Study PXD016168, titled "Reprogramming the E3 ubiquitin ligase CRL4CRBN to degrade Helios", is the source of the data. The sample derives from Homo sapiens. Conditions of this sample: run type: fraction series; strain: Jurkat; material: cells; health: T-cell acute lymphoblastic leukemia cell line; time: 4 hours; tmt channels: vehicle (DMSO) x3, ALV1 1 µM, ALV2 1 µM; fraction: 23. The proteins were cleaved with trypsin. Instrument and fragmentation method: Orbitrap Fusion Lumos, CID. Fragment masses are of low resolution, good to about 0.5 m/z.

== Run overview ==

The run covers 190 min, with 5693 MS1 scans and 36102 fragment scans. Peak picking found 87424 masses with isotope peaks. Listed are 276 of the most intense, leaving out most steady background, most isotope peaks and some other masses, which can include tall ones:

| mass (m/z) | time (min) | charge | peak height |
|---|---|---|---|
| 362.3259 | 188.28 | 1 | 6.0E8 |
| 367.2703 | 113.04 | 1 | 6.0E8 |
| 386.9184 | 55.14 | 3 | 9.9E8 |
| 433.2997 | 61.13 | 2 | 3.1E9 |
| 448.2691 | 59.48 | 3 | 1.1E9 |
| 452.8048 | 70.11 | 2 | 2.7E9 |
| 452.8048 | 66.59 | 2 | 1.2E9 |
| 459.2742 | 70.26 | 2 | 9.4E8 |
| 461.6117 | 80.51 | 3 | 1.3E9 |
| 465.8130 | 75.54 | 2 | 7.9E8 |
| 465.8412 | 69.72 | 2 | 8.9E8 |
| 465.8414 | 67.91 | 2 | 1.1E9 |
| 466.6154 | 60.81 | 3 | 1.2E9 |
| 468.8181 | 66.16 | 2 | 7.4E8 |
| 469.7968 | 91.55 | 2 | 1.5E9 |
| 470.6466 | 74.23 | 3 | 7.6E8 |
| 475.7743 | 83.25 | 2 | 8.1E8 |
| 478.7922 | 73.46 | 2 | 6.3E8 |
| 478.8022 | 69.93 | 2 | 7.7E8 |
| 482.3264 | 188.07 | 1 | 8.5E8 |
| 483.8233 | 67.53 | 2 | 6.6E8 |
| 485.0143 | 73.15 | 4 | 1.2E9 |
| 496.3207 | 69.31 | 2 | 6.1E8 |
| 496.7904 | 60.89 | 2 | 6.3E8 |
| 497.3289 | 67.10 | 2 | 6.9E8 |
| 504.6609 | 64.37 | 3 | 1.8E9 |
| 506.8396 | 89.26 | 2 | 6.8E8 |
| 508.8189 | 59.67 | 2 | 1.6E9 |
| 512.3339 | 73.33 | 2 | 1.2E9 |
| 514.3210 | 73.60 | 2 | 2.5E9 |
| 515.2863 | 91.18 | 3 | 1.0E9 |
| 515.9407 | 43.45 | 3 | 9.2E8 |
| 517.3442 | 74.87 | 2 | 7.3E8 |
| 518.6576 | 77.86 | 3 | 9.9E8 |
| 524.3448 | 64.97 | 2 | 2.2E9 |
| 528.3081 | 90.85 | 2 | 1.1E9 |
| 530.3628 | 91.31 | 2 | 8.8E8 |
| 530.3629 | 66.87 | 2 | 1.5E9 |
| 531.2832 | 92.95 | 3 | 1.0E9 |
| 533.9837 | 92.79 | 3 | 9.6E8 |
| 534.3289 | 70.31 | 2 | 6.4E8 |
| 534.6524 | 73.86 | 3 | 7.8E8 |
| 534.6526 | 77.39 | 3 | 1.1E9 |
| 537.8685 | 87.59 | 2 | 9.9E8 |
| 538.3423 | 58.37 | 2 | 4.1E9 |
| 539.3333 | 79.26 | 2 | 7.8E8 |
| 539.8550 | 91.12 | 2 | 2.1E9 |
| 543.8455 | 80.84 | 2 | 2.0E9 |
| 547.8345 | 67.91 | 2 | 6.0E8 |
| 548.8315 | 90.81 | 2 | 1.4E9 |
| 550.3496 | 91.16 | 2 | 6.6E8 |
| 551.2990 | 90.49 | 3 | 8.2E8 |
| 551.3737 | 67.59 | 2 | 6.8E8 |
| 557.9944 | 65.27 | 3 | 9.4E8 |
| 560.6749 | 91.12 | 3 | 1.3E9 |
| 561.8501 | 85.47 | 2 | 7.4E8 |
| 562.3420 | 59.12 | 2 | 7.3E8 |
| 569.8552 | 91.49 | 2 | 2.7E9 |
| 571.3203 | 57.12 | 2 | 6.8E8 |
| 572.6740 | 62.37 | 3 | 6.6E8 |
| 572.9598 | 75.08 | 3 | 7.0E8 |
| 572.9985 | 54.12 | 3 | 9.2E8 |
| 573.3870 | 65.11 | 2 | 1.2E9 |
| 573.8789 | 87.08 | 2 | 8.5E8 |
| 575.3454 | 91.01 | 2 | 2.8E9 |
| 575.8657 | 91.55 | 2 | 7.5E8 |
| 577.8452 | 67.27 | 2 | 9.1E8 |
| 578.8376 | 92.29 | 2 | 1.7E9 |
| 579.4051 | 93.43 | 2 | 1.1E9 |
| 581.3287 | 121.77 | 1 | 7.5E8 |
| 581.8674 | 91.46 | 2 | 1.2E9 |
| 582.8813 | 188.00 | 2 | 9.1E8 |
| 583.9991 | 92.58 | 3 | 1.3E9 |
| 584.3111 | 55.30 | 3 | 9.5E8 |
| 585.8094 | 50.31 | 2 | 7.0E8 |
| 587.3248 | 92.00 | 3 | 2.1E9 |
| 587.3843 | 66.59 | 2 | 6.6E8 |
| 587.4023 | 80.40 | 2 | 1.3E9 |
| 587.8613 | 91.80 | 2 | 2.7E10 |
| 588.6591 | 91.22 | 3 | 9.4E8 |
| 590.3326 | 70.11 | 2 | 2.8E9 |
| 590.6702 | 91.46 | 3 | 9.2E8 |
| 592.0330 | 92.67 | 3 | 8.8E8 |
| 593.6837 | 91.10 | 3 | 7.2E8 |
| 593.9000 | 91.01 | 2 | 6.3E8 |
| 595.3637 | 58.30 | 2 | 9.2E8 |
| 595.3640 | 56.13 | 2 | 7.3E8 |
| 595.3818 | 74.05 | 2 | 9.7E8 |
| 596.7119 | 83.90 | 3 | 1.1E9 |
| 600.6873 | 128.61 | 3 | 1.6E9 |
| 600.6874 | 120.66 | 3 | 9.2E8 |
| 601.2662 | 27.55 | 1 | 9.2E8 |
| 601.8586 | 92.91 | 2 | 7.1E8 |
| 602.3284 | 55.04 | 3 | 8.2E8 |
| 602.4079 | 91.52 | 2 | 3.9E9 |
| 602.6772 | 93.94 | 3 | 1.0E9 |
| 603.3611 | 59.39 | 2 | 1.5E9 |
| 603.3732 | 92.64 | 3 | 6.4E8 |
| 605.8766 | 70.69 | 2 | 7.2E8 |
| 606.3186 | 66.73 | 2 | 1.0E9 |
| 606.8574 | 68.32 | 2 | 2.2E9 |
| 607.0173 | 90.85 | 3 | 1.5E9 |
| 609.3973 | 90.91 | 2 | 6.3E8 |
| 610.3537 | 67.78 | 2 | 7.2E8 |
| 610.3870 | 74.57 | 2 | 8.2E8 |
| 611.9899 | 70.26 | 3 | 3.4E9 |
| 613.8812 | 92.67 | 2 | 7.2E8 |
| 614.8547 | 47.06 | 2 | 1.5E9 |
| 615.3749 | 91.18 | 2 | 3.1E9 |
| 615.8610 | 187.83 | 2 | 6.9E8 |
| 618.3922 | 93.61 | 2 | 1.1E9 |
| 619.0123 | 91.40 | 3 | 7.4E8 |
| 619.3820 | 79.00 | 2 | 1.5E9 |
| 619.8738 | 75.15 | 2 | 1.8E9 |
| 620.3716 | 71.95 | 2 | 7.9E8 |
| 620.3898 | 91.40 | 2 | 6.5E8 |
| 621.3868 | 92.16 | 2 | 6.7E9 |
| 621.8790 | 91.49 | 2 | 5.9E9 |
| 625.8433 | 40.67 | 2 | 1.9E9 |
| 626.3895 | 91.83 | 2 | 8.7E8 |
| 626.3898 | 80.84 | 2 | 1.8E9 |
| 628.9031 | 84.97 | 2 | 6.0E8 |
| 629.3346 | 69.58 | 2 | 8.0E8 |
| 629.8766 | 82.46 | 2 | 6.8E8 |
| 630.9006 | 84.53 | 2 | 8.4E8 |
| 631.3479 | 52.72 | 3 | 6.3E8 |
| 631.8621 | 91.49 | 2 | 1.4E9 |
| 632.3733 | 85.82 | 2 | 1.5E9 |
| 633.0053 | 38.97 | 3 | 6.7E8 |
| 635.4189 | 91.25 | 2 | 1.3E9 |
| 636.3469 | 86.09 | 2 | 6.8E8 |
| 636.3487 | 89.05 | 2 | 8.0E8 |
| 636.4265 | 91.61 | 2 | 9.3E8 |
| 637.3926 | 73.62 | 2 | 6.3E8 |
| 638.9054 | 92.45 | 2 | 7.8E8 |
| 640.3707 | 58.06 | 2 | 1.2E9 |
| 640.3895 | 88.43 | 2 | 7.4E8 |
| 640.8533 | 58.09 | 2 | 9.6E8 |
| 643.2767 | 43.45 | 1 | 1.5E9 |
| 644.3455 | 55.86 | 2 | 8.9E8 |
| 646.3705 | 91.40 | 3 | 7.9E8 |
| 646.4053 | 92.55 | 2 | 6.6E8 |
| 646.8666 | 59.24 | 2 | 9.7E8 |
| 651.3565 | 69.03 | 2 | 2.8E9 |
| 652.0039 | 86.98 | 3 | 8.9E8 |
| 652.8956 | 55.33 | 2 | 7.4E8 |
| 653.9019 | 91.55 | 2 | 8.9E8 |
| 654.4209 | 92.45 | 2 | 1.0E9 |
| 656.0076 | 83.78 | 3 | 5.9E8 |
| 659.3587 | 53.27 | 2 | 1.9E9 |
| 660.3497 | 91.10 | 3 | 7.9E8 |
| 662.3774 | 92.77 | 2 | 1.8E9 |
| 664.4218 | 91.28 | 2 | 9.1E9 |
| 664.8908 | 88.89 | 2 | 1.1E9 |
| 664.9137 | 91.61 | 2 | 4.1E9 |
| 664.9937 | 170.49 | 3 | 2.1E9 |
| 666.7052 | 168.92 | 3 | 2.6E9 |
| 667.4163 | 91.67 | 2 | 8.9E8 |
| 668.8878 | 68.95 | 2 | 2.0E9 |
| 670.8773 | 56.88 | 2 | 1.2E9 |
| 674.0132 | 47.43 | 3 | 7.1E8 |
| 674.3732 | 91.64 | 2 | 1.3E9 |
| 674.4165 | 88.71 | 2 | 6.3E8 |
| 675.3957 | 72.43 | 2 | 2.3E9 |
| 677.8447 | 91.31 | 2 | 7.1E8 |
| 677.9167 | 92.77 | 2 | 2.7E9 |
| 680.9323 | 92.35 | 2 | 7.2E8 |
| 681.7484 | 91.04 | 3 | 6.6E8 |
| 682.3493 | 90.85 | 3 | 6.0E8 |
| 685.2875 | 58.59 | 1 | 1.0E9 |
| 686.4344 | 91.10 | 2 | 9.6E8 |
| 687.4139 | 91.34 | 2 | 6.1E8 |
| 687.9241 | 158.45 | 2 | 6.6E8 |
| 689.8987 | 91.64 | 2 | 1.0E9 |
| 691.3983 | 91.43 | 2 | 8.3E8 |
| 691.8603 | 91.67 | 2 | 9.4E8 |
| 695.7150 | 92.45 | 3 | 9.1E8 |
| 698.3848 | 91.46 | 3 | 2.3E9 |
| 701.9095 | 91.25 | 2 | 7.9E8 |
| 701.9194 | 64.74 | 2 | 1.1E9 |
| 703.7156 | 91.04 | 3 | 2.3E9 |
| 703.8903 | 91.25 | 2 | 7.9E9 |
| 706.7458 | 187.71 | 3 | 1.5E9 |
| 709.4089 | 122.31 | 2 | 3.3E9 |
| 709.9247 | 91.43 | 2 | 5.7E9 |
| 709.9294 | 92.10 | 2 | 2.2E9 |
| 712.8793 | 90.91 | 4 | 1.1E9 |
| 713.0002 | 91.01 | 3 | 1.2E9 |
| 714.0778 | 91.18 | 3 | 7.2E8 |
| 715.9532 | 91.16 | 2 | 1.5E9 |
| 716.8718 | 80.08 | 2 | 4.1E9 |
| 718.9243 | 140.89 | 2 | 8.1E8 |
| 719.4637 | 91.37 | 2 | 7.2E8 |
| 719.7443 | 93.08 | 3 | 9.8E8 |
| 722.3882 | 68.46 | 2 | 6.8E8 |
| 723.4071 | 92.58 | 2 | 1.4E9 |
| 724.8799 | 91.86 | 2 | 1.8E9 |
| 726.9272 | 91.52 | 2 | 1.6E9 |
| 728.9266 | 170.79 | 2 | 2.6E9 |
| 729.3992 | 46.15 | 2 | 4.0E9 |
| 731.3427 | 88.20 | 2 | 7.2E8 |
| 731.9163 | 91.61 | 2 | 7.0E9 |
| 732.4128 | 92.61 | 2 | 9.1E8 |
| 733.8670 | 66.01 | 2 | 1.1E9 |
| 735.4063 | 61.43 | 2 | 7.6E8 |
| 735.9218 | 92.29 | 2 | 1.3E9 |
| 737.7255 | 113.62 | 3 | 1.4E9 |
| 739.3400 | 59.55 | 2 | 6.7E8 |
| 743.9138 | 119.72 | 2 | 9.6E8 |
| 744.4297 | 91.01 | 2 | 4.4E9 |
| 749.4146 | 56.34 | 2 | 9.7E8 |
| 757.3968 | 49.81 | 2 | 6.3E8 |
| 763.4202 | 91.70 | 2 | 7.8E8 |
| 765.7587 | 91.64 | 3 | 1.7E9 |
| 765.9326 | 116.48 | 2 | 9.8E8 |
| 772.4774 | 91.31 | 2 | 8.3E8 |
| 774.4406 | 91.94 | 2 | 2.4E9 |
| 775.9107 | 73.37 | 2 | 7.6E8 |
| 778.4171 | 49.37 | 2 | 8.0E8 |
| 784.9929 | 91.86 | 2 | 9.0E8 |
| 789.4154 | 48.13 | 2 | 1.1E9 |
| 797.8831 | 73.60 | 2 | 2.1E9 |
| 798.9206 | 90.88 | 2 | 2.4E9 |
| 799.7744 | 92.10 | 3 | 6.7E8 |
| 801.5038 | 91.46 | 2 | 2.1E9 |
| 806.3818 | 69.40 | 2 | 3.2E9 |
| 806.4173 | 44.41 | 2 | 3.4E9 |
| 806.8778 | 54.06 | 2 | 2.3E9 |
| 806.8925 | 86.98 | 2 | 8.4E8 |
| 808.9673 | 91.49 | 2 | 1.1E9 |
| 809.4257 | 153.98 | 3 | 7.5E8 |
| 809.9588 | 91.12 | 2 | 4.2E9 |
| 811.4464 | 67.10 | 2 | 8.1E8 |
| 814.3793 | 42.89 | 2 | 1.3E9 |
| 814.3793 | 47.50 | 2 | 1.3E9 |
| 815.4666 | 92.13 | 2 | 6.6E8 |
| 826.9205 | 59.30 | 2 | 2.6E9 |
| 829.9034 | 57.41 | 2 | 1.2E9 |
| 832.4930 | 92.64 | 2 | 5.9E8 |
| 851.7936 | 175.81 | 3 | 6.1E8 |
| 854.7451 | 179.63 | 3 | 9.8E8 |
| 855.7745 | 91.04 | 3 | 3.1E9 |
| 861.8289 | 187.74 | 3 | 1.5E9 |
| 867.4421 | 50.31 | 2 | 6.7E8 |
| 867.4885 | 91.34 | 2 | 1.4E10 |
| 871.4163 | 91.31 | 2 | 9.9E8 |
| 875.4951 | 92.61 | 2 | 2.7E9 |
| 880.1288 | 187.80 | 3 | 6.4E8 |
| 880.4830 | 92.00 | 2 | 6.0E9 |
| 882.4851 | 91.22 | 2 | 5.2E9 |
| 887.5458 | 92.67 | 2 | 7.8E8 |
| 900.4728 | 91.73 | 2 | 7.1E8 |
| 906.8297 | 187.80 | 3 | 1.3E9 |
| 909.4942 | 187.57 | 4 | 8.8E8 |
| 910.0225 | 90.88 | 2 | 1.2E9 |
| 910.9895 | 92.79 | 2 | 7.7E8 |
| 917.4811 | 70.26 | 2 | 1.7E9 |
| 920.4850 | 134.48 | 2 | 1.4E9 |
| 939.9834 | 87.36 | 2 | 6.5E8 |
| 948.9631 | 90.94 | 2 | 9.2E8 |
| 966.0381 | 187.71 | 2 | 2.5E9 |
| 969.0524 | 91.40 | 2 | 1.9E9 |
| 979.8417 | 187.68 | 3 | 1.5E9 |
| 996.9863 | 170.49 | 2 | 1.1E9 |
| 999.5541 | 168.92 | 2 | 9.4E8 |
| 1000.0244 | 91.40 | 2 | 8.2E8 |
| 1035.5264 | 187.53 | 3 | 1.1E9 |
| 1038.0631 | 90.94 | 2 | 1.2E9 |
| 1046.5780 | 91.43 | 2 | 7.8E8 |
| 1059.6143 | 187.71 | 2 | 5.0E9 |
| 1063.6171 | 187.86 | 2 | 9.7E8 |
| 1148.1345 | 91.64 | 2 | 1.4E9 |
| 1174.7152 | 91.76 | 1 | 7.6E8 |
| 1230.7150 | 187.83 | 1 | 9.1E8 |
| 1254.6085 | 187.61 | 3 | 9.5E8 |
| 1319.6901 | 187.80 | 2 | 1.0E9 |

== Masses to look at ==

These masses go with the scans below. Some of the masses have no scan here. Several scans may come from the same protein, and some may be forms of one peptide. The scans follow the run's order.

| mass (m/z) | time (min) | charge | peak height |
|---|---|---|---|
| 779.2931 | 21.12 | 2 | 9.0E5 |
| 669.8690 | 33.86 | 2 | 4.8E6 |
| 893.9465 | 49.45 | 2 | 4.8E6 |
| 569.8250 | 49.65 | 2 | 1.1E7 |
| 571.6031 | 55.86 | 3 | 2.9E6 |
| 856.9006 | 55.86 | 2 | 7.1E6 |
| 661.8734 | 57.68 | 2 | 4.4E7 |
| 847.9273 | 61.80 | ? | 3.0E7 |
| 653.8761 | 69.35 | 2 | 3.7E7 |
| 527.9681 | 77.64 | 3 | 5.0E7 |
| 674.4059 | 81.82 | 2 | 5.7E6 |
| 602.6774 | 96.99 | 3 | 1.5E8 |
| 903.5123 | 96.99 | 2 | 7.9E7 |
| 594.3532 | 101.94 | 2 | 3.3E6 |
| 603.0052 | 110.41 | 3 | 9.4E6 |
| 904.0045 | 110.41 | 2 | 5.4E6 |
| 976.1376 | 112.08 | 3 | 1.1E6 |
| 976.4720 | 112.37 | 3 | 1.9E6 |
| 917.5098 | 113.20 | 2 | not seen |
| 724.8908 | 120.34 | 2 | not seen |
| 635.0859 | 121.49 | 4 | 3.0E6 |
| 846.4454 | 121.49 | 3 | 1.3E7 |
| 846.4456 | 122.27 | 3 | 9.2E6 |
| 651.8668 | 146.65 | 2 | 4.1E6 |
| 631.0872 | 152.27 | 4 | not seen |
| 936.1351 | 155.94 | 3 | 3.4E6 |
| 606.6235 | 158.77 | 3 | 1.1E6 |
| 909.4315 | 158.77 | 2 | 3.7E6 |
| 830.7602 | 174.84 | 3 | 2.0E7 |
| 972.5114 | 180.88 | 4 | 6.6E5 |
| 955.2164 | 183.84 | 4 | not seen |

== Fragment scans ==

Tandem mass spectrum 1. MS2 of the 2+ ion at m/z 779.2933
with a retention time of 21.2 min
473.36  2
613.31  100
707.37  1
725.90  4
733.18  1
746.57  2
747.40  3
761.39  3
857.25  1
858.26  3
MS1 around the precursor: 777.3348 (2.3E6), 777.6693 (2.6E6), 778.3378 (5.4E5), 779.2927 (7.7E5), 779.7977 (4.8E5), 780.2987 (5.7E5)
Peptide: no peptide assigned

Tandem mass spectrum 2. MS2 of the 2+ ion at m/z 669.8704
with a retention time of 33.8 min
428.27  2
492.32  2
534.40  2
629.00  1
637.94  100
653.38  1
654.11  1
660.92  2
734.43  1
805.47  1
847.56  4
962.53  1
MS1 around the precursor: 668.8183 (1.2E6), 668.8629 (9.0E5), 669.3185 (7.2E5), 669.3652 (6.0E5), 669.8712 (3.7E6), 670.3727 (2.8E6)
Peptide: [TMT6plex]-M[Oxidation]DLAESAK[TMT6plex] (90%)
Marked peaks: b2 at 492.32; y3 at 534.40; parent-H2O 2+ at 660.92; b5 at 805.47; y6 at 847.56

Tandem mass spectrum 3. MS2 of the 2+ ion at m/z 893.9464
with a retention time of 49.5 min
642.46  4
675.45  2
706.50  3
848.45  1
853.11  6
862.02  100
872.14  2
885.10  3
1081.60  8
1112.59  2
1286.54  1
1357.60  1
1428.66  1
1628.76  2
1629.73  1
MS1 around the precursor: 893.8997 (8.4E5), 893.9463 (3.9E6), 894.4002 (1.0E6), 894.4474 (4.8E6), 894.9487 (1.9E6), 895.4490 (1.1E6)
Peptide: [TMT6plex]-TLM[Oxidation]DNYEVSGGTVR (60%)
Marked peaks: y7 at 675.45; b4 at 706.50; parent-H2O 2+ at 885.10; y10 at 1081.60; b7 at 1112.59

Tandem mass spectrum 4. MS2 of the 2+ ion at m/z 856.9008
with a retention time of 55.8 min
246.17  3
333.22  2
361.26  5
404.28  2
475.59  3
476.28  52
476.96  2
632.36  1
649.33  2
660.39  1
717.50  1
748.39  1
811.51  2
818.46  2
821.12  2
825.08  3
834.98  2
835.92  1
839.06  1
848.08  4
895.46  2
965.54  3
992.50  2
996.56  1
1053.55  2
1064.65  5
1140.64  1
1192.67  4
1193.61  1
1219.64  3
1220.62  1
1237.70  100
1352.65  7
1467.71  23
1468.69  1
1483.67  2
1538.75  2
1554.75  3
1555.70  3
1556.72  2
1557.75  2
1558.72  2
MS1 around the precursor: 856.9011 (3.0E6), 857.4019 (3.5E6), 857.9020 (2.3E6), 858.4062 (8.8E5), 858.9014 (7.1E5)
Peptide: [TMT6plex]-MDPSGTFVQC[Carbamidomethyl]DAR (99%)
Marked peaks: y2 at 246.17; a1 at 333.22; b2 at 476.28; y5 at 649.33; b4 at 660.39; b6 at 818.46; parent-H2O 2+ at 848.08; b7 at 965.54; y9 at 1053.55; b8 at 1064.65; b9 at 1192.67; b9 isotope at 1193.61; y11-H2O at 1219.64; y11 at 1237.70; b11 at 1467.71; b11 isotope at 1468.69; b12 at 1538.75

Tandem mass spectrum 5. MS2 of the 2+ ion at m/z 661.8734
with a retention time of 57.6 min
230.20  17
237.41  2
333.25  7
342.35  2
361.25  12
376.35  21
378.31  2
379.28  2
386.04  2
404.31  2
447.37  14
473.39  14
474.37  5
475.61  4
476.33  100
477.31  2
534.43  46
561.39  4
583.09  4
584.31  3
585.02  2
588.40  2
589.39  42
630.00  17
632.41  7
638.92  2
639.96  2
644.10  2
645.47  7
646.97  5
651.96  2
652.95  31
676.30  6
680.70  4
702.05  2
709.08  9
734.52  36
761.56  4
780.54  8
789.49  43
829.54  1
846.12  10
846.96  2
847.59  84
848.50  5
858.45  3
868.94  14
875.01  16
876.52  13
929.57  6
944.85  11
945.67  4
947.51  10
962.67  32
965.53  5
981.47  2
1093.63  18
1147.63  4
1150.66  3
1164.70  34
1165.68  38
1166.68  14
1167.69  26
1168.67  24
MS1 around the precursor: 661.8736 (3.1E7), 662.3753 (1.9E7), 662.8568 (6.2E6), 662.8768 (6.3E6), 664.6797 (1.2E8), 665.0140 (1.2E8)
Against scan 2, the neutral mass is about 15.99 Da lighter. Recurring here: that scan's y3 and y6. Moved by the same mass: that scan's b2 to 476.33, b5 to 789.49.
Peptide: [TMT6plex]-MDLAESAK[TMT6plex] (99%)
Marked peaks: a1 at 333.25; b1 at 361.25; y1 at 376.35; y2 at 447.37; b2 at 476.33; b2 isotope at 477.31; y3 at 534.43; a3 at 561.39; b3 at 589.39; a4 at 632.41; y4-H2O at 645.47; parent-H2O 2+ at 652.95; y5 at 734.52; a5 at 761.56; b5 at 789.49; y6-H2O at 829.54; y6 at 847.59; b6-H2O at 858.45; b6 at 876.52; b7-H2O at 929.57; b7 at 947.51; y7 at 962.67

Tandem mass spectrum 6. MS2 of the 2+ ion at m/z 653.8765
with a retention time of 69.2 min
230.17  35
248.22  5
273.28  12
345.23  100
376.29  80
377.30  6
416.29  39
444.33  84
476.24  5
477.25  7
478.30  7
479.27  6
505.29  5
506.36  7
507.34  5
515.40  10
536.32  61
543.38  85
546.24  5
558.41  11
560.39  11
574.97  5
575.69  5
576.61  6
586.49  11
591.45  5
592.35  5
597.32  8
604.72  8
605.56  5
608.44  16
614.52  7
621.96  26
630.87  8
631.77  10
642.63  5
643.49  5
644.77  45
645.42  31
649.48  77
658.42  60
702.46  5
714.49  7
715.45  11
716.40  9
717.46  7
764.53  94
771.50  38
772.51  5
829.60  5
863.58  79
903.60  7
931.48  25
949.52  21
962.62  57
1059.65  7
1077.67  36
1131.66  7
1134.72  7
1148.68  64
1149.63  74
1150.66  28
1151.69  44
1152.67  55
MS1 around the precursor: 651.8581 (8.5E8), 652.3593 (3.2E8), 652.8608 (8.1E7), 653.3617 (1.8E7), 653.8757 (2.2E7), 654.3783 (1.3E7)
Peptide: [TMT6plex]-DVVDLC[Carbamidomethyl]K[TMT6plex] (99%)
Marked peaks: b1 at 345.23; y1 at 376.29; y1 isotope at 377.30; a2 at 416.29; b2 at 444.33; a3 at 515.40; y2 at 536.32; b3 at 543.38; parent-H2O 2+ at 644.77; y3 at 649.48; b4 at 658.42; y4 at 764.53; b5 at 771.50; b5 isotope at 772.51; y5 at 863.58; a6 at 903.60; b6 at 931.48; y6 at 962.62

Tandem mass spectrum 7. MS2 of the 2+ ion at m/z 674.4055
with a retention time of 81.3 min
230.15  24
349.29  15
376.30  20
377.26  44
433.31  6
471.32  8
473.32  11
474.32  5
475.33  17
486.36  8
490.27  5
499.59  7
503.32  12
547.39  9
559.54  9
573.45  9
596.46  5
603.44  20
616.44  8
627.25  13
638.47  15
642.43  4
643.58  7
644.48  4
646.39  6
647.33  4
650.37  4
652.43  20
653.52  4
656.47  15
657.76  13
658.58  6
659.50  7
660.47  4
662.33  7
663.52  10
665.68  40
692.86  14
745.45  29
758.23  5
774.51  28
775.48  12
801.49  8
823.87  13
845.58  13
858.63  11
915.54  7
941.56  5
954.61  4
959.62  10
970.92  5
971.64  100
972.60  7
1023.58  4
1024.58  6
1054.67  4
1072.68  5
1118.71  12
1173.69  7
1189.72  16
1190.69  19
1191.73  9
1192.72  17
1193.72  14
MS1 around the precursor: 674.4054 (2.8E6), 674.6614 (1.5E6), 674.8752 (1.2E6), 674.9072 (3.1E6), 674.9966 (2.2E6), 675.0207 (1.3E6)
Peptide: [TMT6plex]-FPVVENGK[TMT6plex] (99%)
Marked peaks: a1 at 349.29; y1 at 376.30; b1 at 377.26; y2 at 433.31; y7 2+ at 486.36; y3 at 547.39; b3 at 573.45; y4-NH3 at 659.50; parent-H2O 2+ at 665.68; b5 at 801.49; b6 at 915.54; y7 at 971.64

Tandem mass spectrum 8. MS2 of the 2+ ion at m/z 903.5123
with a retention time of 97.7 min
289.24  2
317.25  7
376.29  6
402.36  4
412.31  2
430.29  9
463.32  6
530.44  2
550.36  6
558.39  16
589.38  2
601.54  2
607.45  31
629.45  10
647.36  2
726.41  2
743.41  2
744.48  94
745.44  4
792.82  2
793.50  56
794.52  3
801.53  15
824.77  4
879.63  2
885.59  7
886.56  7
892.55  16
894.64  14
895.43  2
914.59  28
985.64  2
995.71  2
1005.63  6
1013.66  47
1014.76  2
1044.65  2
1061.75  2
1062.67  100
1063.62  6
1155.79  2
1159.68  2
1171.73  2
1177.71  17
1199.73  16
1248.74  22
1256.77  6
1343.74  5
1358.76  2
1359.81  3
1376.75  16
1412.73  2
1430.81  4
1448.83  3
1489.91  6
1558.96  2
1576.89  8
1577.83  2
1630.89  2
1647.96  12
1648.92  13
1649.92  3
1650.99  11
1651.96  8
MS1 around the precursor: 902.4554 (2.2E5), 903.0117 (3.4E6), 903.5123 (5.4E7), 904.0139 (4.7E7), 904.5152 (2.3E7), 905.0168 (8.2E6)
Peptide: [TMT6plex]-SIQADGLVWGSSK[TMT6plex] (99%)
Marked peaks: a1 at 289.24; b1 at 317.25; y1 at 376.29; a2 at 402.36; b2-H2O at 412.31; b2 at 430.29; y2 at 463.32; a3 at 530.44; y3 at 550.36; b3 at 558.39; y4-H2O at 589.38; a4 at 601.54; y4 at 607.45; b4 at 629.45; b5-H2O at 726.41; b5 at 744.48; y5 at 793.50; y5 isotope at 794.52; b6 at 801.53; y6 at 892.55; parent-H2O 2+ at 894.64; b7 at 914.59; a8 at 985.64; b8-H2O at 995.71; y7 at 1005.63; b8 at 1013.66; b8 isotope at 1014.76; y8-H2O at 1044.65; y8 at 1062.67; y8 isotope at 1063.62; y9-H2O at 1159.68; y9 at 1177.71; b9 at 1199.73; y10 at 1248.74; b10 at 1256.77; b11 at 1343.74; y11-H2O at 1358.76; y11-NH3 at 1359.81; y11 at 1376.75; b12-H2O at 1412.73; b12 at 1430.81; y12 at 1489.91

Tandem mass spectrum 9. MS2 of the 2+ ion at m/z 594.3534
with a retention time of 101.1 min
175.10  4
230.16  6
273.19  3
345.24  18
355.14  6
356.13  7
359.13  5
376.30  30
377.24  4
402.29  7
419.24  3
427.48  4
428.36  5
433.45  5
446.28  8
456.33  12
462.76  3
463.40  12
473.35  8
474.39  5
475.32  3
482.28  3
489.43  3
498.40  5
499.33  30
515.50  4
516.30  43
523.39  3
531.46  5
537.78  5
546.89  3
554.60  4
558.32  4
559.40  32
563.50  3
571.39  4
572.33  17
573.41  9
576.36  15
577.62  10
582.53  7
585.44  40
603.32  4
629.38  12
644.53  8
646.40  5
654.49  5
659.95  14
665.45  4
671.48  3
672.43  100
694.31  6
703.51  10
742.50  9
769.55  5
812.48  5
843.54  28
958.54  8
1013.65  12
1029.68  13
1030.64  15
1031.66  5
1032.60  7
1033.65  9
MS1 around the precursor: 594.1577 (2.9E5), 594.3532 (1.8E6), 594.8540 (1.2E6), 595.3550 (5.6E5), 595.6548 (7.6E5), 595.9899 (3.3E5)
Peptide: [TMT6plex]-DTLLPPFR (99%)
Marked peaks: y1 at 175.10; b1 at 345.24; y3-NH3 at 402.29; y3 at 419.24; b2-H2O at 428.36; b2 at 446.28; y4-NH3 at 499.33; y4 at 516.30; a3 at 531.46; b3 at 559.40; parent-H2O 2+ at 585.44; y5 at 629.38; b4-H2O at 654.49; b4 at 672.43; y6 at 742.50; b5 at 769.55; y7 at 843.54; b7 at 1013.65

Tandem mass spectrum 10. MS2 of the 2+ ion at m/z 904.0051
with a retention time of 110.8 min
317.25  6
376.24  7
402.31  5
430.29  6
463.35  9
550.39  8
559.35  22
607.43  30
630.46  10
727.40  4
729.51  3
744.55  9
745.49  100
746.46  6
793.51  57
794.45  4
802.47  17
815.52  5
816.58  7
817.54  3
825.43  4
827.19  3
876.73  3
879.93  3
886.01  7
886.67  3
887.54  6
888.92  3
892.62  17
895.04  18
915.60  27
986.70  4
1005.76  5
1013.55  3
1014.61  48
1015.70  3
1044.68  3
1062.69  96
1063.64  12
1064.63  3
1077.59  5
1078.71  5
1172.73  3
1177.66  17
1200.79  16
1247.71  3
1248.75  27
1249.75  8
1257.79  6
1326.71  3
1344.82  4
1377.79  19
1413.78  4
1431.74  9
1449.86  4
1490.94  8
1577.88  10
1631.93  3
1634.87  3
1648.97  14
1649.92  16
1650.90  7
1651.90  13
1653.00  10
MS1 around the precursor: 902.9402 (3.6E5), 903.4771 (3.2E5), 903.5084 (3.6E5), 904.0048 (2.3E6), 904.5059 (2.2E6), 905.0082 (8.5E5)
Against scan 8, the neutral mass is about 0.99 Da heavier. The peaks in common include scan 8's y3, y4, y5, y6, y7, y8, y9 and y10.
Peptide: [TMT6plex]-SIQ[Deamidated]ADGLVWGSSK[TMT6plex] (99%)
Marked peaks: b1 at 317.25; y1 at 376.24; a2 at 402.31; b2 at 430.29; y2 at 463.35; y3 at 550.39; b3 at 559.35; y4 at 607.43; b4 at 630.46; b5-H2O at 727.40; b5 at 745.49; b5 isotope at 746.46; y5 at 793.51; y5 isotope at 794.45; b6 at 802.47; a7 at 887.54; y6 at 892.62; parent-H2O 2+ at 895.04; b7 at 915.60; a8 at 986.70; y7 at 1005.76; b8 at 1014.61; b8 isotope at 1015.70; y8-H2O at 1044.68; y8 at 1062.69; y8 isotope at 1063.64; a9 at 1172.73; y9 at 1177.66; b9 at 1200.79; y10 at 1248.75; y10 isotope at 1249.75; b10 at 1257.79; b11-H2O at 1326.71; b11 at 1344.82; y11 at 1377.79; b12-H2O at 1413.78; b12 at 1431.74; y12 at 1490.94

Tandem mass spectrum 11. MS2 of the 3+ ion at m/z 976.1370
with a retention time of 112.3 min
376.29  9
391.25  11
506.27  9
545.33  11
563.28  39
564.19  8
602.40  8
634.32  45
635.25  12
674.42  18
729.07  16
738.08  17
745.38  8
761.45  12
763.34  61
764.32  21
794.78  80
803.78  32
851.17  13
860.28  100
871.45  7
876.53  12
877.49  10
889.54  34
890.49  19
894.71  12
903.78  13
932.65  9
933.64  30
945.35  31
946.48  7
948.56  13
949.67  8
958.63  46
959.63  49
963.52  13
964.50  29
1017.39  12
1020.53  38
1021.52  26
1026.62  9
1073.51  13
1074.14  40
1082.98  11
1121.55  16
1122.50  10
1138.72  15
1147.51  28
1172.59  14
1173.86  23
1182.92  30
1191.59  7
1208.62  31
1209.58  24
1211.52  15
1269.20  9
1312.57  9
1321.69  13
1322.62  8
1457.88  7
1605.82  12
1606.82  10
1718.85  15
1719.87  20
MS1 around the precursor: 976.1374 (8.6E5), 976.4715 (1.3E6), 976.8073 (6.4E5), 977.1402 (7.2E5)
Peptide: [TMT6plex]-MALESQSPGC[Carbamidomethyl]TTLLSTGSLEAGDSER (99%)
Marked peaks: y3 at 391.25; y4 at 506.27; b3 at 545.33; y5 at 563.28; y5 isotope at 564.19; y6 at 634.32; y6 isotope at 635.25; b4 at 674.42; y7-H2O at 745.38; b5 at 761.45; y7 at 763.34; y7 isotope at 764.32; b13 2+ at 803.78; b14-H2O 2+ at 851.17; b14 2+ at 860.28; b6-H2O at 871.45; y8 at 876.53; b6 at 889.54; b6 isotope at 890.49; b15-H2O 2+ at 894.71; b15 2+ at 903.78; a7 at 948.56; b7-H2O at 958.63; y9 at 963.52; y10 at 1020.53; y10 isotope at 1021.52; b8 at 1073.51; y11 at 1121.55; y11 isotope at 1122.50; b20 2+ at 1147.51; b21-H2O 2+ at 1173.86; b21 2+ at 1182.92; y12 at 1208.62; y12 isotope at 1209.58; b22 2+ at 1211.52; b24 2+ at 1312.57; y13 at 1321.69; y13 isotope at 1322.62; b13 at 1605.82; b13 isotope at 1606.82; b14 at 1718.85

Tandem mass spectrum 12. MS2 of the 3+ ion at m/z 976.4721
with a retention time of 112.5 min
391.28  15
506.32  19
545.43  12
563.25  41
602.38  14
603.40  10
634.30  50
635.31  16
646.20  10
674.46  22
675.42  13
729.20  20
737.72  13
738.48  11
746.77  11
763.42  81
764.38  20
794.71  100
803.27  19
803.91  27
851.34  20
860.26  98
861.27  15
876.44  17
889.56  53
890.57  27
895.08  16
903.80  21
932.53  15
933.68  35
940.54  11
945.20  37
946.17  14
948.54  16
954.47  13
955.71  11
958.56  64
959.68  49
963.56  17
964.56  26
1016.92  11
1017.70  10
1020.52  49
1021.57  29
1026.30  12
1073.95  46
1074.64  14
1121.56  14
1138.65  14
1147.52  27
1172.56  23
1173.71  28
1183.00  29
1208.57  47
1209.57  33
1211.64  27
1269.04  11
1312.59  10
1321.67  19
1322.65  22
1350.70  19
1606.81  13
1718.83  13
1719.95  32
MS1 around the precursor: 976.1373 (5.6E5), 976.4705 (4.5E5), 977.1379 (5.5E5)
Peptide: [TMT6plex]-MALESQSPGC[Carbamidomethyl]TTLLSTGSLEAGDSER at M+1 (65%) or [TMT6plex]-MALESQ[Deamidated]SPGC[Carbamidomethyl]TTLLSTGSLEAGDSER (35%)
Marked peaks for the first candidate: y3 at 391.28; y4 at 506.32; b3 at 545.43; y5 at 563.25; y6 at 634.30; y6 isotope at 635.31; b4 at 674.46; y7 at 763.42; y7 isotope at 764.38; b13-H2O 2+ at 794.71; b14 2+ at 860.26; y8 at 876.44; b6 at 889.56; b6 isotope at 890.57; b15 2+ at 903.80; b16-H2O 2+ at 945.20; a7 at 948.54; b16 2+ at 954.47; b7-H2O at 958.56; b7-H2O isotope at 959.68; y9 at 963.56; y10 at 1020.52; y10 isotope at 1021.57; b18 2+ at 1026.30; y11 at 1121.56; b20 2+ at 1147.52; b21-H2O 2+ at 1173.71; y12 at 1208.57; y12 isotope at 1209.57; b23 2+ at 1269.04; b24 2+ at 1312.59; y13 at 1321.67; b14 at 1718.83

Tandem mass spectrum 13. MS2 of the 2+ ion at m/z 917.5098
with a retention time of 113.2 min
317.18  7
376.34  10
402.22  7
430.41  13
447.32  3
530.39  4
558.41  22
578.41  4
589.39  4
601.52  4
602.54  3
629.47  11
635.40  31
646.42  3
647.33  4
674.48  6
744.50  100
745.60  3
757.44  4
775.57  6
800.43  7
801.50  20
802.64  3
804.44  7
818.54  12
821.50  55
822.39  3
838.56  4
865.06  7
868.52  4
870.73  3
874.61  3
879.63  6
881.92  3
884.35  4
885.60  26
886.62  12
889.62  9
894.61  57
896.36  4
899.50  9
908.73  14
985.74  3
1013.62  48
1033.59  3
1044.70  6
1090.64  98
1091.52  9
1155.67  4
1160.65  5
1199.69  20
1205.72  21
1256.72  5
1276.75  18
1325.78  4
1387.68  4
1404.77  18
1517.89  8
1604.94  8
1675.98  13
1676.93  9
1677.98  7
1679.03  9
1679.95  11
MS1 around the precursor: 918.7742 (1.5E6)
Against scan 8, this peptide measures about 28.00 Da heavier. Recurring here: that scan's b3, b4, b5, b6, b8, b9, b10 and y1. Moved by the same mass: scan 8's y3 to 578.41, y4 to 635.40, y5 to 821.50, y7 to 1033.59, y8 to 1090.64.
Peptide: [TMT6plex]-SIQADGLVWGSS[Formyl]K[TMT6plex] (60%) or [TMT6plex]-SIQADGLVWGS[Formyl]SK[TMT6plex] (25%)
Marked peaks for the first candidate: b1 at 317.18; y1 at 376.34; a2 at 402.22; b2 at 430.41; a3 at 530.39; b3 at 558.41; y3 at 578.41; a4 at 601.52; b4 at 629.47; y4 at 635.40; b5 at 744.50; b5 isotope at 745.60; b6 at 801.50; b6 isotope at 802.64; y5-NH3 at 804.44; y5 at 821.50; y5 isotope at 822.39; parent-H2O 2+ at 908.73; a8 at 985.74; b8 at 1013.62; y7 at 1033.59; y8 at 1090.64; y8 isotope at 1091.52; b9 at 1199.69; y9 at 1205.72; b10 at 1256.72; y10 at 1276.75; b11-H2O at 1325.78; y11-NH3 at 1387.68; y11 at 1404.77; y12 at 1517.89

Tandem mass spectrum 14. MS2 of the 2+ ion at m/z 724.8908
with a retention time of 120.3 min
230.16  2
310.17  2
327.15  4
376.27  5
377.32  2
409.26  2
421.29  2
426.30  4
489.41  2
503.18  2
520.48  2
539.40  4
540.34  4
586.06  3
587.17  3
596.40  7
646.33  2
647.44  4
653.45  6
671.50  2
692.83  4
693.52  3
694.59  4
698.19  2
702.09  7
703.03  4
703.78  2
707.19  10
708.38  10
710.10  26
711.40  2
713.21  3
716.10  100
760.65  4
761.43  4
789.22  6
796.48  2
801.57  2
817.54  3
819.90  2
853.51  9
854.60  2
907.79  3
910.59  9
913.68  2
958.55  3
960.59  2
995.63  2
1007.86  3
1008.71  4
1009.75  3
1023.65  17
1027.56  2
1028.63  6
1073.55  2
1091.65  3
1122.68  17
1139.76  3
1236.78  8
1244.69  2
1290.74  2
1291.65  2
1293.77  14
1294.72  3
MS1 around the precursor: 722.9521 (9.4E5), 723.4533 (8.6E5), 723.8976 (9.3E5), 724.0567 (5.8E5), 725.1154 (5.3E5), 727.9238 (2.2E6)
Peptide: [TMT6plex]-YFLAEGIVNGH (99%)
Marked peaks: y3-NH3 at 310.17; y3 at 327.15; y4-NH3 at 409.26; y4 at 426.30; y5 at 539.40; b2 at 540.34; y6 at 596.40; b3 at 653.45; parent-H2O 2+ at 716.10; y8 at 796.48; b5 at 853.51; b5 isotope at 854.60; b6 at 910.59; a7 at 995.63; b7 at 1023.65; b8 at 1122.68; b9 at 1236.78; b10 at 1293.77; b10 isotope at 1294.72

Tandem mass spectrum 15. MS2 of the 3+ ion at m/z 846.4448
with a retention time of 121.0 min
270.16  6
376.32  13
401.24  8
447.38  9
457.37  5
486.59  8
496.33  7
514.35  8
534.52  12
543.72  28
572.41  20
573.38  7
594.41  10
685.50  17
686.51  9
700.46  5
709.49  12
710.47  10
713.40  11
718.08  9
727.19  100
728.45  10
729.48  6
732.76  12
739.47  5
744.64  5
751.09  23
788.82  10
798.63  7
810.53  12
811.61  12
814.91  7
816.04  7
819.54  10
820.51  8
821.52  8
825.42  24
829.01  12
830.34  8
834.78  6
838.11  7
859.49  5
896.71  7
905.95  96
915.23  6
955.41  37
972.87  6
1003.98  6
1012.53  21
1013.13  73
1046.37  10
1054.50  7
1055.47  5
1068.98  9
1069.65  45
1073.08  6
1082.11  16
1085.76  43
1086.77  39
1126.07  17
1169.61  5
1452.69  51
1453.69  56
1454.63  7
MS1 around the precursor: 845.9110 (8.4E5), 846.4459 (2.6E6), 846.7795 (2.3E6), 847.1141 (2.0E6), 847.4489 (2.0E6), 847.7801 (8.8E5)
Peptide: SSILLDVK[TMT6plex]PWDDETDM[Oxidation]AK[TMT6plex] (99%)
Marked peaks: b3-H2O at 270.16; y1 at 376.32; b4 at 401.24; y2 at 447.38; b5-H2O at 496.33; b5 at 514.35; b8 2+ at 543.72; y3 at 594.41; a7 at 700.46; y4 at 709.49; y14 3+ at 713.40; y10-H2O 2+ at 718.08; y10 2+ at 727.19; b7 at 728.45; b7 isotope at 729.48; y15 3+ at 751.09; y16 3+ at 788.82; y5 at 810.53; y11-H2O 2+ at 896.71; y11 2+ or b14-H2O 2+ at 905.95; b14 2+ at 915.23; y12 2+ at 955.41; y13 2+ at 1012.53; b16 2+ at 1046.37; y7 at 1054.50; y7 isotope at 1055.47; y14 2+ at 1068.98; b8 at 1085.76; y15 2+ at 1126.07; y8 at 1169.61; y10 at 1452.69; y10 isotope at 1453.69

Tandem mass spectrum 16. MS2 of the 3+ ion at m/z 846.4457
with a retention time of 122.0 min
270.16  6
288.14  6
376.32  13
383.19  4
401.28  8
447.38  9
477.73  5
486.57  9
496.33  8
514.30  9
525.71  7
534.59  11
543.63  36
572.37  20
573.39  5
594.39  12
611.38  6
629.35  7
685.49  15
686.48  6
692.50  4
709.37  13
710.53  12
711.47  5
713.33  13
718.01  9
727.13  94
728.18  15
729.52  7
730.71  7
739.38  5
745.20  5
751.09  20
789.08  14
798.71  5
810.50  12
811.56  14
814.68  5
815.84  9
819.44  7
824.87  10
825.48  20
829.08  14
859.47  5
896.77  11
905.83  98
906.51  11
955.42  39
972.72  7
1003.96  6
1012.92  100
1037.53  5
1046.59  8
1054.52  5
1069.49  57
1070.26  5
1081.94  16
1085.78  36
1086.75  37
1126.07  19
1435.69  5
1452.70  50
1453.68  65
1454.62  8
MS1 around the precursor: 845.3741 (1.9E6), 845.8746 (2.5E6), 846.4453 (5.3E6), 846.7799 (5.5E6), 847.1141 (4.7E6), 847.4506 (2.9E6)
The same precursor as scan 15. The peaks in common include that scan's y7, y10, y10 2+, y12 2+, y13 2+, y14 3+, y15 2+ and y15 3+.
Peptide: SSILLDVK[TMT6plex]PWDDETDM[Oxidation]AK[TMT6plex] (99%)
Marked peaks: b3-H2O at 270.16; b3 at 288.14; y1 at 376.32; b4-H2O at 383.19; b4 at 401.28; y2 at 447.38; b5-H2O at 496.33; b5 at 514.30; b8 2+ at 543.63; y3 at 594.39; b6-H2O at 611.38; b6 at 629.35; y4 at 709.37; y14 3+ at 713.33; y10-H2O 2+ at 718.01; y10 2+ at 727.13; y15 3+ at 751.09; y5 at 810.50; y11 2+ at 905.83; y12 2+ at 955.42; b15 2+ at 972.72; y13 2+ at 1012.92; y7 at 1054.52; y14 2+ at 1069.49; b17 2+ at 1081.94; b8 at 1085.78; y15 2+ at 1126.07; y10-NH3 at 1435.69; y10 at 1452.70

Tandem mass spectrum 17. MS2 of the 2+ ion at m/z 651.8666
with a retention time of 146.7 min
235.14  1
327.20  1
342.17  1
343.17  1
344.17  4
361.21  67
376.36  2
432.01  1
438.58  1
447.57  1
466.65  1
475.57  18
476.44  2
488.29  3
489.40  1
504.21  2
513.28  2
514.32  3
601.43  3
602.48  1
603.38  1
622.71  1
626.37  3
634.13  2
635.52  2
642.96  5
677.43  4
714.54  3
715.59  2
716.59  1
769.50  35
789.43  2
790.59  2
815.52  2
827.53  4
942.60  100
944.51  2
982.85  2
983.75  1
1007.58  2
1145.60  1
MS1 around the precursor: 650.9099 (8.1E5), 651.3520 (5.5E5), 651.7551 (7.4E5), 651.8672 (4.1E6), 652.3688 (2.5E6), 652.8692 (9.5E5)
Peptide: [TMT6plex]-EELLLDWR (99%)
Marked peaks: y2-NH3 at 344.17; y2 at 361.21; b2 at 488.29; b3 at 601.43; b3 isotope at 602.48; parent-H2O 2+ at 642.96; b4 at 714.54; b4 isotope at 715.59; y6 at 815.52; b5 at 827.53; b6 at 942.60

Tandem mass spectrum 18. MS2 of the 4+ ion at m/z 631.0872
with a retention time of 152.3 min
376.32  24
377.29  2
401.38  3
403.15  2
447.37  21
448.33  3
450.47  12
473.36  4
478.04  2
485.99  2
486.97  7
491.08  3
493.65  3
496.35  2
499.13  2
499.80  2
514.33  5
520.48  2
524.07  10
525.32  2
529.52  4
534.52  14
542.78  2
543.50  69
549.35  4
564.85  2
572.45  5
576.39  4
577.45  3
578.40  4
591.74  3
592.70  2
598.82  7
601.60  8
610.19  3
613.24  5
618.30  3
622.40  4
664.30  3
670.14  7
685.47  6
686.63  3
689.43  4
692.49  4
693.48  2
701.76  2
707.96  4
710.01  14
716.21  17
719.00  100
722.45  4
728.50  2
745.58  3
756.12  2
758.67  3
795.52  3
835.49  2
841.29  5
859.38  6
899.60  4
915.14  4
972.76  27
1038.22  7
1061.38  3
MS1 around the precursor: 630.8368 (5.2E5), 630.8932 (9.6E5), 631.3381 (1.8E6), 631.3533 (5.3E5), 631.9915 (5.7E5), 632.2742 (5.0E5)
Relative to scan 15, this peptide measures about 15.99 Da lighter. Shared peaks include that scan's b4, b5, b7, b8 2+, y1 and y2. Shifted by that mass, divided by the ion's charge: scan 15's y3 to 578.40, y10 2+ to 719.00.
Peptide: SSILLDVK[TMT6plex]PWDDETDMAK[TMT6plex] (99%)
Marked peaks: y1 at 376.32; y1 isotope at 377.29; b4 at 401.38; y2 at 447.37; y2 isotope at 448.33; b5 at 514.33; b8-H2O 2+ at 534.52; b8 2+ at 543.50; y3 at 578.40; y10-H2O 2+ at 710.01; y10 2+ at 719.00; b7 at 728.50; b15 2+ at 972.76

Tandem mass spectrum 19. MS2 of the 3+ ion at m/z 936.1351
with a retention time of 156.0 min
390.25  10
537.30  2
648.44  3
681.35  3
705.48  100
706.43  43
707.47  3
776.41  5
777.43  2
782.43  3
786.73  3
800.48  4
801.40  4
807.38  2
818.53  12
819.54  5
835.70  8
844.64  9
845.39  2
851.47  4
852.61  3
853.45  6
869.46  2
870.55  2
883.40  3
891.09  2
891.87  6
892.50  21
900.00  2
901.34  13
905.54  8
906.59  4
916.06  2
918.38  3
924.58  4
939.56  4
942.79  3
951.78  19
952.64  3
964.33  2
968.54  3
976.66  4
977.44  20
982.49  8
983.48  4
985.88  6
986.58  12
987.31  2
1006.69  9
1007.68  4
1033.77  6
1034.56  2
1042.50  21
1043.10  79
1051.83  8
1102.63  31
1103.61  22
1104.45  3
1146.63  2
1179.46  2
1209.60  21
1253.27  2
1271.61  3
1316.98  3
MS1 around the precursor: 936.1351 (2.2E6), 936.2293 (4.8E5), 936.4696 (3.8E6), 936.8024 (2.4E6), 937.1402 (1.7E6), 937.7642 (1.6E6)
Peptide: [TMT6plex]-PSYAQYYPASDQSLTSIPAFSQR (90%)
Marked peaks: y3 at 390.25; y4 at 537.30; b4 at 648.44; y6 at 705.48; y6 isotope at 706.43; b5 at 776.41; b5 isotope at 777.43; y7-H2O at 800.48; y7 at 818.53; y7 isotope at 819.54; b13-H2O 2+ at 835.70; b13 2+ at 844.64; b14 2+ at 901.34; y8 at 905.54; y8 isotope at 906.59; b6 at 939.56; b15 2+ at 951.78; y9 at 1006.69; y9 isotope at 1007.68; b17-H2O 2+ at 1042.50; b17 2+ at 1051.83; b7 at 1102.63; b7 isotope at 1103.61

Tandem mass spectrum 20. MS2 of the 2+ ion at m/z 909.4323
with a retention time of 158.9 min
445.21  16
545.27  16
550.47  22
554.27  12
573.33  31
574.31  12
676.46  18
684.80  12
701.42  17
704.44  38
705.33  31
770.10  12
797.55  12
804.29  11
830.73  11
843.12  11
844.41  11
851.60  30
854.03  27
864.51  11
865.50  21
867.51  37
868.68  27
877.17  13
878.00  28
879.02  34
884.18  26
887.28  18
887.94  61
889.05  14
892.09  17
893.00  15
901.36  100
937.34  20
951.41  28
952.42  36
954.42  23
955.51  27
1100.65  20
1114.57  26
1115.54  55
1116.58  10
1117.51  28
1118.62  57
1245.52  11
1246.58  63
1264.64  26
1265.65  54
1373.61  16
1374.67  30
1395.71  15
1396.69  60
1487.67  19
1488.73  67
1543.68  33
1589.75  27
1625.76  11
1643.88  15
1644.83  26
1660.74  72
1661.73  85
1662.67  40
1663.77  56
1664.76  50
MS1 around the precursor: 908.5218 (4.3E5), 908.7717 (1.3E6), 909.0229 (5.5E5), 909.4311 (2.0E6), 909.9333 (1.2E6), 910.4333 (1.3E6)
Peptide: [TMT6plex]-TNQMYSYFMFTR (99%)
Marked peaks: b2 at 445.21; a3 at 545.27; y4 at 554.27; b3 at 573.33; b3 isotope at 574.31; a4 at 676.46; y5 at 701.42; b4 at 704.44; y6 at 864.51; b5 at 867.51; b6-NH3 at 937.34; y7 at 951.41; b6 at 954.42; y8 at 1114.57; b7 at 1117.51; y9 at 1245.52; b8-H2O at 1246.58; b8 at 1264.64; y10 at 1373.61; b9 at 1395.71; y11 at 1487.67; b11-H2O at 1625.76; b11 at 1643.88

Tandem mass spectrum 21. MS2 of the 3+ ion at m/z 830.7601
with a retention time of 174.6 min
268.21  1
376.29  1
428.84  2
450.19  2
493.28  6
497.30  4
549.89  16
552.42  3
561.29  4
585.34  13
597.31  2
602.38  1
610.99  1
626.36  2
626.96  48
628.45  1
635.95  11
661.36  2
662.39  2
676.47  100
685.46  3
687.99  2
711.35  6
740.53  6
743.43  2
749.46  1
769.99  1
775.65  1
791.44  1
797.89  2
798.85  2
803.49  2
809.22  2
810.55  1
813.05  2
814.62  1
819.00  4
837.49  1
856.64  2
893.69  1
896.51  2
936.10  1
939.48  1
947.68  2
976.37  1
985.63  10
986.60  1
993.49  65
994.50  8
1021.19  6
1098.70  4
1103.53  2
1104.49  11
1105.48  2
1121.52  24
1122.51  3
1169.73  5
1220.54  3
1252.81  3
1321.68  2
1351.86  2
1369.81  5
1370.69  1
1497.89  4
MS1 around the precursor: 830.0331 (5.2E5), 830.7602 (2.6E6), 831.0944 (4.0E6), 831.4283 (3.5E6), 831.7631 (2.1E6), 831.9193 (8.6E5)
Peptide: [TMT6plex]-LNATNIELATVQPGQNFHM[Oxidation]F (99%)
Marked peaks: b6 2+ at 428.84; y3 at 450.19; y8 2+ at 497.30; b8 2+ at 549.89; y9 2+ at 561.29; b9 2+ at 585.34; b10-H2O 2+ at 626.96; b10 2+ at 635.95; b11-H2O 2+ at 676.47; b11 2+ at 685.46; y5 at 711.35; b12-H2O 2+ at 740.53; b5 at 743.43; b6 at 856.64; y7 at 896.51; b16 2+ at 947.68; b7 at 985.63; b7 isotope at 986.60; y8 at 993.49; y8 isotope at 994.50; b17 2+ at 1021.19; b8 at 1098.70; y9-NH3 at 1104.49; y9-NH3 isotope at 1105.48; y9 at 1121.52; y9 isotope at 1122.51; b9 at 1169.73; y10 at 1220.54; b10-H2O at 1252.81; y11 at 1321.68; b11 at 1369.81; b11 isotope at 1370.69; b12 at 1497.89

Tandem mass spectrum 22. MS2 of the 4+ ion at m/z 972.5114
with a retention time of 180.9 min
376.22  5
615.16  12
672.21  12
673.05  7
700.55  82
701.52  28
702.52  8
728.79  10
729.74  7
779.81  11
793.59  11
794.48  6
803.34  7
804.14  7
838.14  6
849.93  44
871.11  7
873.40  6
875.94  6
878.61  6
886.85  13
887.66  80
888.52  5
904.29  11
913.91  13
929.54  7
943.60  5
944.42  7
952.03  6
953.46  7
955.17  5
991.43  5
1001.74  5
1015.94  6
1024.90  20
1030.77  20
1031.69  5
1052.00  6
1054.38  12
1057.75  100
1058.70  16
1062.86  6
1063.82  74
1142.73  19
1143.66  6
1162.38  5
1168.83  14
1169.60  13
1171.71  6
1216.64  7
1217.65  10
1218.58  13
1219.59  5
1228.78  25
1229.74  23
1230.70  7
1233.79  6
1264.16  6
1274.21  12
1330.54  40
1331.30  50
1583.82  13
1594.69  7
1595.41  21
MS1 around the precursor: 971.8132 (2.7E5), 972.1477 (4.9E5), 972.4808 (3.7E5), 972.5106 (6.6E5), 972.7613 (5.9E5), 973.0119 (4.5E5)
Peptide: [TMT6plex]-LENVLFGPHDC[Carbamidomethyl]SHAPPDGYPIIPTSGSVPVQK[TMT6plex] (90%)
Marked peaks: y1 at 376.22; y10 2+ at 615.16; y4 at 700.55; y4 isotope at 701.52; b19 3+ at 779.81; y6 or y15 2+ at 886.85; b14 2+ at 904.29; y7 at 943.60; y16 2+ at 944.42; y8 at 1030.77; y8 isotope at 1031.69; b19 2+ at 1168.83; y10 at 1228.78; y10 isotope at 1229.74; b22 2+ at 1330.54; b28 2+ at 1594.69

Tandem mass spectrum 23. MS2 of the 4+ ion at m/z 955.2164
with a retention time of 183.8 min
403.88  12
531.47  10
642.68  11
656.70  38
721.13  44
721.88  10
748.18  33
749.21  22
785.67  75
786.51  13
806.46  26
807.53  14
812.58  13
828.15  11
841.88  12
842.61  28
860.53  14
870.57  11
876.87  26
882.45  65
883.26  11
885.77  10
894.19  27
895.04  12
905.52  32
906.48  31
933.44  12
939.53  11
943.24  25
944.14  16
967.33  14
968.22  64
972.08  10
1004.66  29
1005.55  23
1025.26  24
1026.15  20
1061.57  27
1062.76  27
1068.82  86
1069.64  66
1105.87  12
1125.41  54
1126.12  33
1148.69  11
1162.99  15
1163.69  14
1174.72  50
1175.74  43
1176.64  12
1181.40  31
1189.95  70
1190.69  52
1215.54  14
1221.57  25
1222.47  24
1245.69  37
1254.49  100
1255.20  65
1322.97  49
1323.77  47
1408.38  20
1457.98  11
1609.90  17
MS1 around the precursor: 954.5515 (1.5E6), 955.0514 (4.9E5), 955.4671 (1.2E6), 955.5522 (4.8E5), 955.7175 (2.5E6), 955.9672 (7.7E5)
Peptide: [TMT6plex]-NYNQGVVGLHEEISDFYEYMSPRPEEEK[TMT6plex] (99%)
Marked peaks: b5 2+ at 403.88; b8 2+ at 531.47; b10 2+ at 656.70; b11 2+ at 721.13; y10 2+ at 748.18; b12 2+ at 785.67; b5 at 806.46; b5 isotope at 807.53; y11 2+ at 812.58; b13 2+ at 841.88; y5 at 860.53; y19 3+ at 882.45; b14 2+ at 885.77; y12 2+ at 894.19; b6 at 905.52; b15 2+ at 943.24; y22 3+ at 972.08; b7 at 1004.66; b7 isotope at 1005.55; y14 2+ at 1025.26; b8 at 1061.57; y15 2+ at 1068.82; y16 2+ at 1125.41; b18 2+ at 1162.99; b9 at 1174.72; b9 isotope at 1175.74; y17 2+ at 1189.95; y18 2+ at 1254.49; y19 2+ at 1322.97

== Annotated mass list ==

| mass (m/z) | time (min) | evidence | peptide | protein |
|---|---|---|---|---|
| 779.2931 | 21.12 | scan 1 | not assigned | - |
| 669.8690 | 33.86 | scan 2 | [TMT6plex]-M[Oxidation]DLAESAK[TMT6plex] | ELP4 |
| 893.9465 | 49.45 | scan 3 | [TMT6plex]-TLM[Oxidation]DNYEVSGGTVR (uncertain) | NFKB1, if the peptide is right |
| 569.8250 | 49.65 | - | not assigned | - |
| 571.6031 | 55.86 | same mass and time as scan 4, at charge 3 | [TMT6plex]-MDPSGTFVQC[Carbamidomethyl]DAR | PSMA5 |
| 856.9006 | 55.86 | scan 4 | [TMT6plex]-MDPSGTFVQC[Carbamidomethyl]DAR | PSMA5 |
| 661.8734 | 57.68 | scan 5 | [TMT6plex]-MDLAESAK[TMT6plex] | ELP4 |
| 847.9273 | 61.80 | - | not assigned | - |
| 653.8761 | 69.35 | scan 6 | [TMT6plex]-DVVDLC[Carbamidomethyl]K[TMT6plex] | TP53BP2 |
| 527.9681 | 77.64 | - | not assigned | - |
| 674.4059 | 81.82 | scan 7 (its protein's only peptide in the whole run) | [TMT6plex]-FPVVENGK[TMT6plex] | CD46 (rests on one peptide) |
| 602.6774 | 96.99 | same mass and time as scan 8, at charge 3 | [TMT6plex]-SIQADGLVWGSSK[TMT6plex] | EEF1B2 |
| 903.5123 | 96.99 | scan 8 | [TMT6plex]-SIQADGLVWGSSK[TMT6plex] | EEF1B2 |
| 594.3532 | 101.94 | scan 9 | [TMT6plex]-DTLLPPFR | TP53BP2 |
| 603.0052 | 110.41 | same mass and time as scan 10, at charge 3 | [TMT6plex]-SIQ[Deamidated]ADGLVWGSSK[TMT6plex] | EEF1B2 |
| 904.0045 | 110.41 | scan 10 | [TMT6plex]-SIQ[Deamidated]ADGLVWGSSK[TMT6plex] | EEF1B2 |
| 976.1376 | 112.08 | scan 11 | [TMT6plex]-MALESQSPGC[Carbamidomethyl]TTLLSTGSLEAGDSER | USP19 |
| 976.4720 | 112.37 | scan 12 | [TMT6plex]-MALESQSPGC[Carbamidomethyl]TTLLSTGSLEAGDSER at M+1 (uncertain) | USP19 |
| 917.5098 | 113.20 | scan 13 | [TMT6plex]-SIQADGLVWGSS[Formyl]K[TMT6plex] (site uncertain) | EEF1B2 |
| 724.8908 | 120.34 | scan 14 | [TMT6plex]-YFLAEGIVNGH | ELP4 |
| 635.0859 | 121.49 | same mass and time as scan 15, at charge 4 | SSILLDVK[TMT6plex]PWDDETDM[Oxidation]AK[TMT6plex] | EEF1B2 |
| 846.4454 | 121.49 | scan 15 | SSILLDVK[TMT6plex]PWDDETDM[Oxidation]AK[TMT6plex] | EEF1B2 |
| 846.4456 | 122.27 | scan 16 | SSILLDVK[TMT6plex]PWDDETDM[Oxidation]AK[TMT6plex] | EEF1B2 |
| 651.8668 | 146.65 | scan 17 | [TMT6plex]-EELLLDWR | a variant or close relative of USP19 |
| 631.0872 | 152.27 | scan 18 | SSILLDVK[TMT6plex]PWDDETDMAK[TMT6plex] | EEF1B2 |
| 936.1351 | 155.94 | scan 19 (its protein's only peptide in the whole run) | [TMT6plex]-PSYAQYYPASDQSLTSIPAFSQR | RAD54L2 (rests on one peptide) |
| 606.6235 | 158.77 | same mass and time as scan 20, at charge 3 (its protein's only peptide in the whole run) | [TMT6plex]-TNQMYSYFMFTR | NDUFAF1 (rests on one peptide) |
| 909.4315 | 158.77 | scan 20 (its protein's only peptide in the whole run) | [TMT6plex]-TNQMYSYFMFTR | NDUFAF1 (rests on one peptide) |
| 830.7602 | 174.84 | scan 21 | [TMT6plex]-LNATNIELATVQPGQNFHM[Oxidation]F | PSMA5 |
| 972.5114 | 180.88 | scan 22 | [TMT6plex]-LENVLFGPHDC[Carbamidomethyl]SHAPPDGYPIIPTSGSVPVQK[TMT6plex] | EXOSC10 |
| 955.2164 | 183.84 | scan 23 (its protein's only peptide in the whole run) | [TMT6plex]-NYNQGVVGLHEEISDFYEYMSPRPEEEK[TMT6plex] | TENT4B (or a close relative) (rests on one peptide) |

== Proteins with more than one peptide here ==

- Scans 2, 5 and 14: 2 peptides of Elongator complex protein 4 (ELP4, Q96EB1). These scans cover residues 101-111 and 399-406 of its 424 residues.
- Scans 4 and 21: 2 peptides of Proteasome subunit alpha type-5 (PSMA5, P28066). These scans cover residues 156-168 and 210-229 of its 241 residues.
- Scans 6 and 9: 2 peptides of Apoptosis-stimulating of p53 protein 2 (TP53BP2, Q13625). These scans cover residues 30-36 and 592-599 of its 1128 residues.
- Scans 8, 10, 13, 15, 16 and 18: 2 peptides of Elongation factor 1-beta (EEF1B2, P24534). These scans cover residues 140-157 and 164-176 of its 225 residues.
- Scans 11, 12 and 17: 2 peptides of Ubiquitin carboxyl-terminal hydrolase 19 (USP19, O94966) or of its close relatives.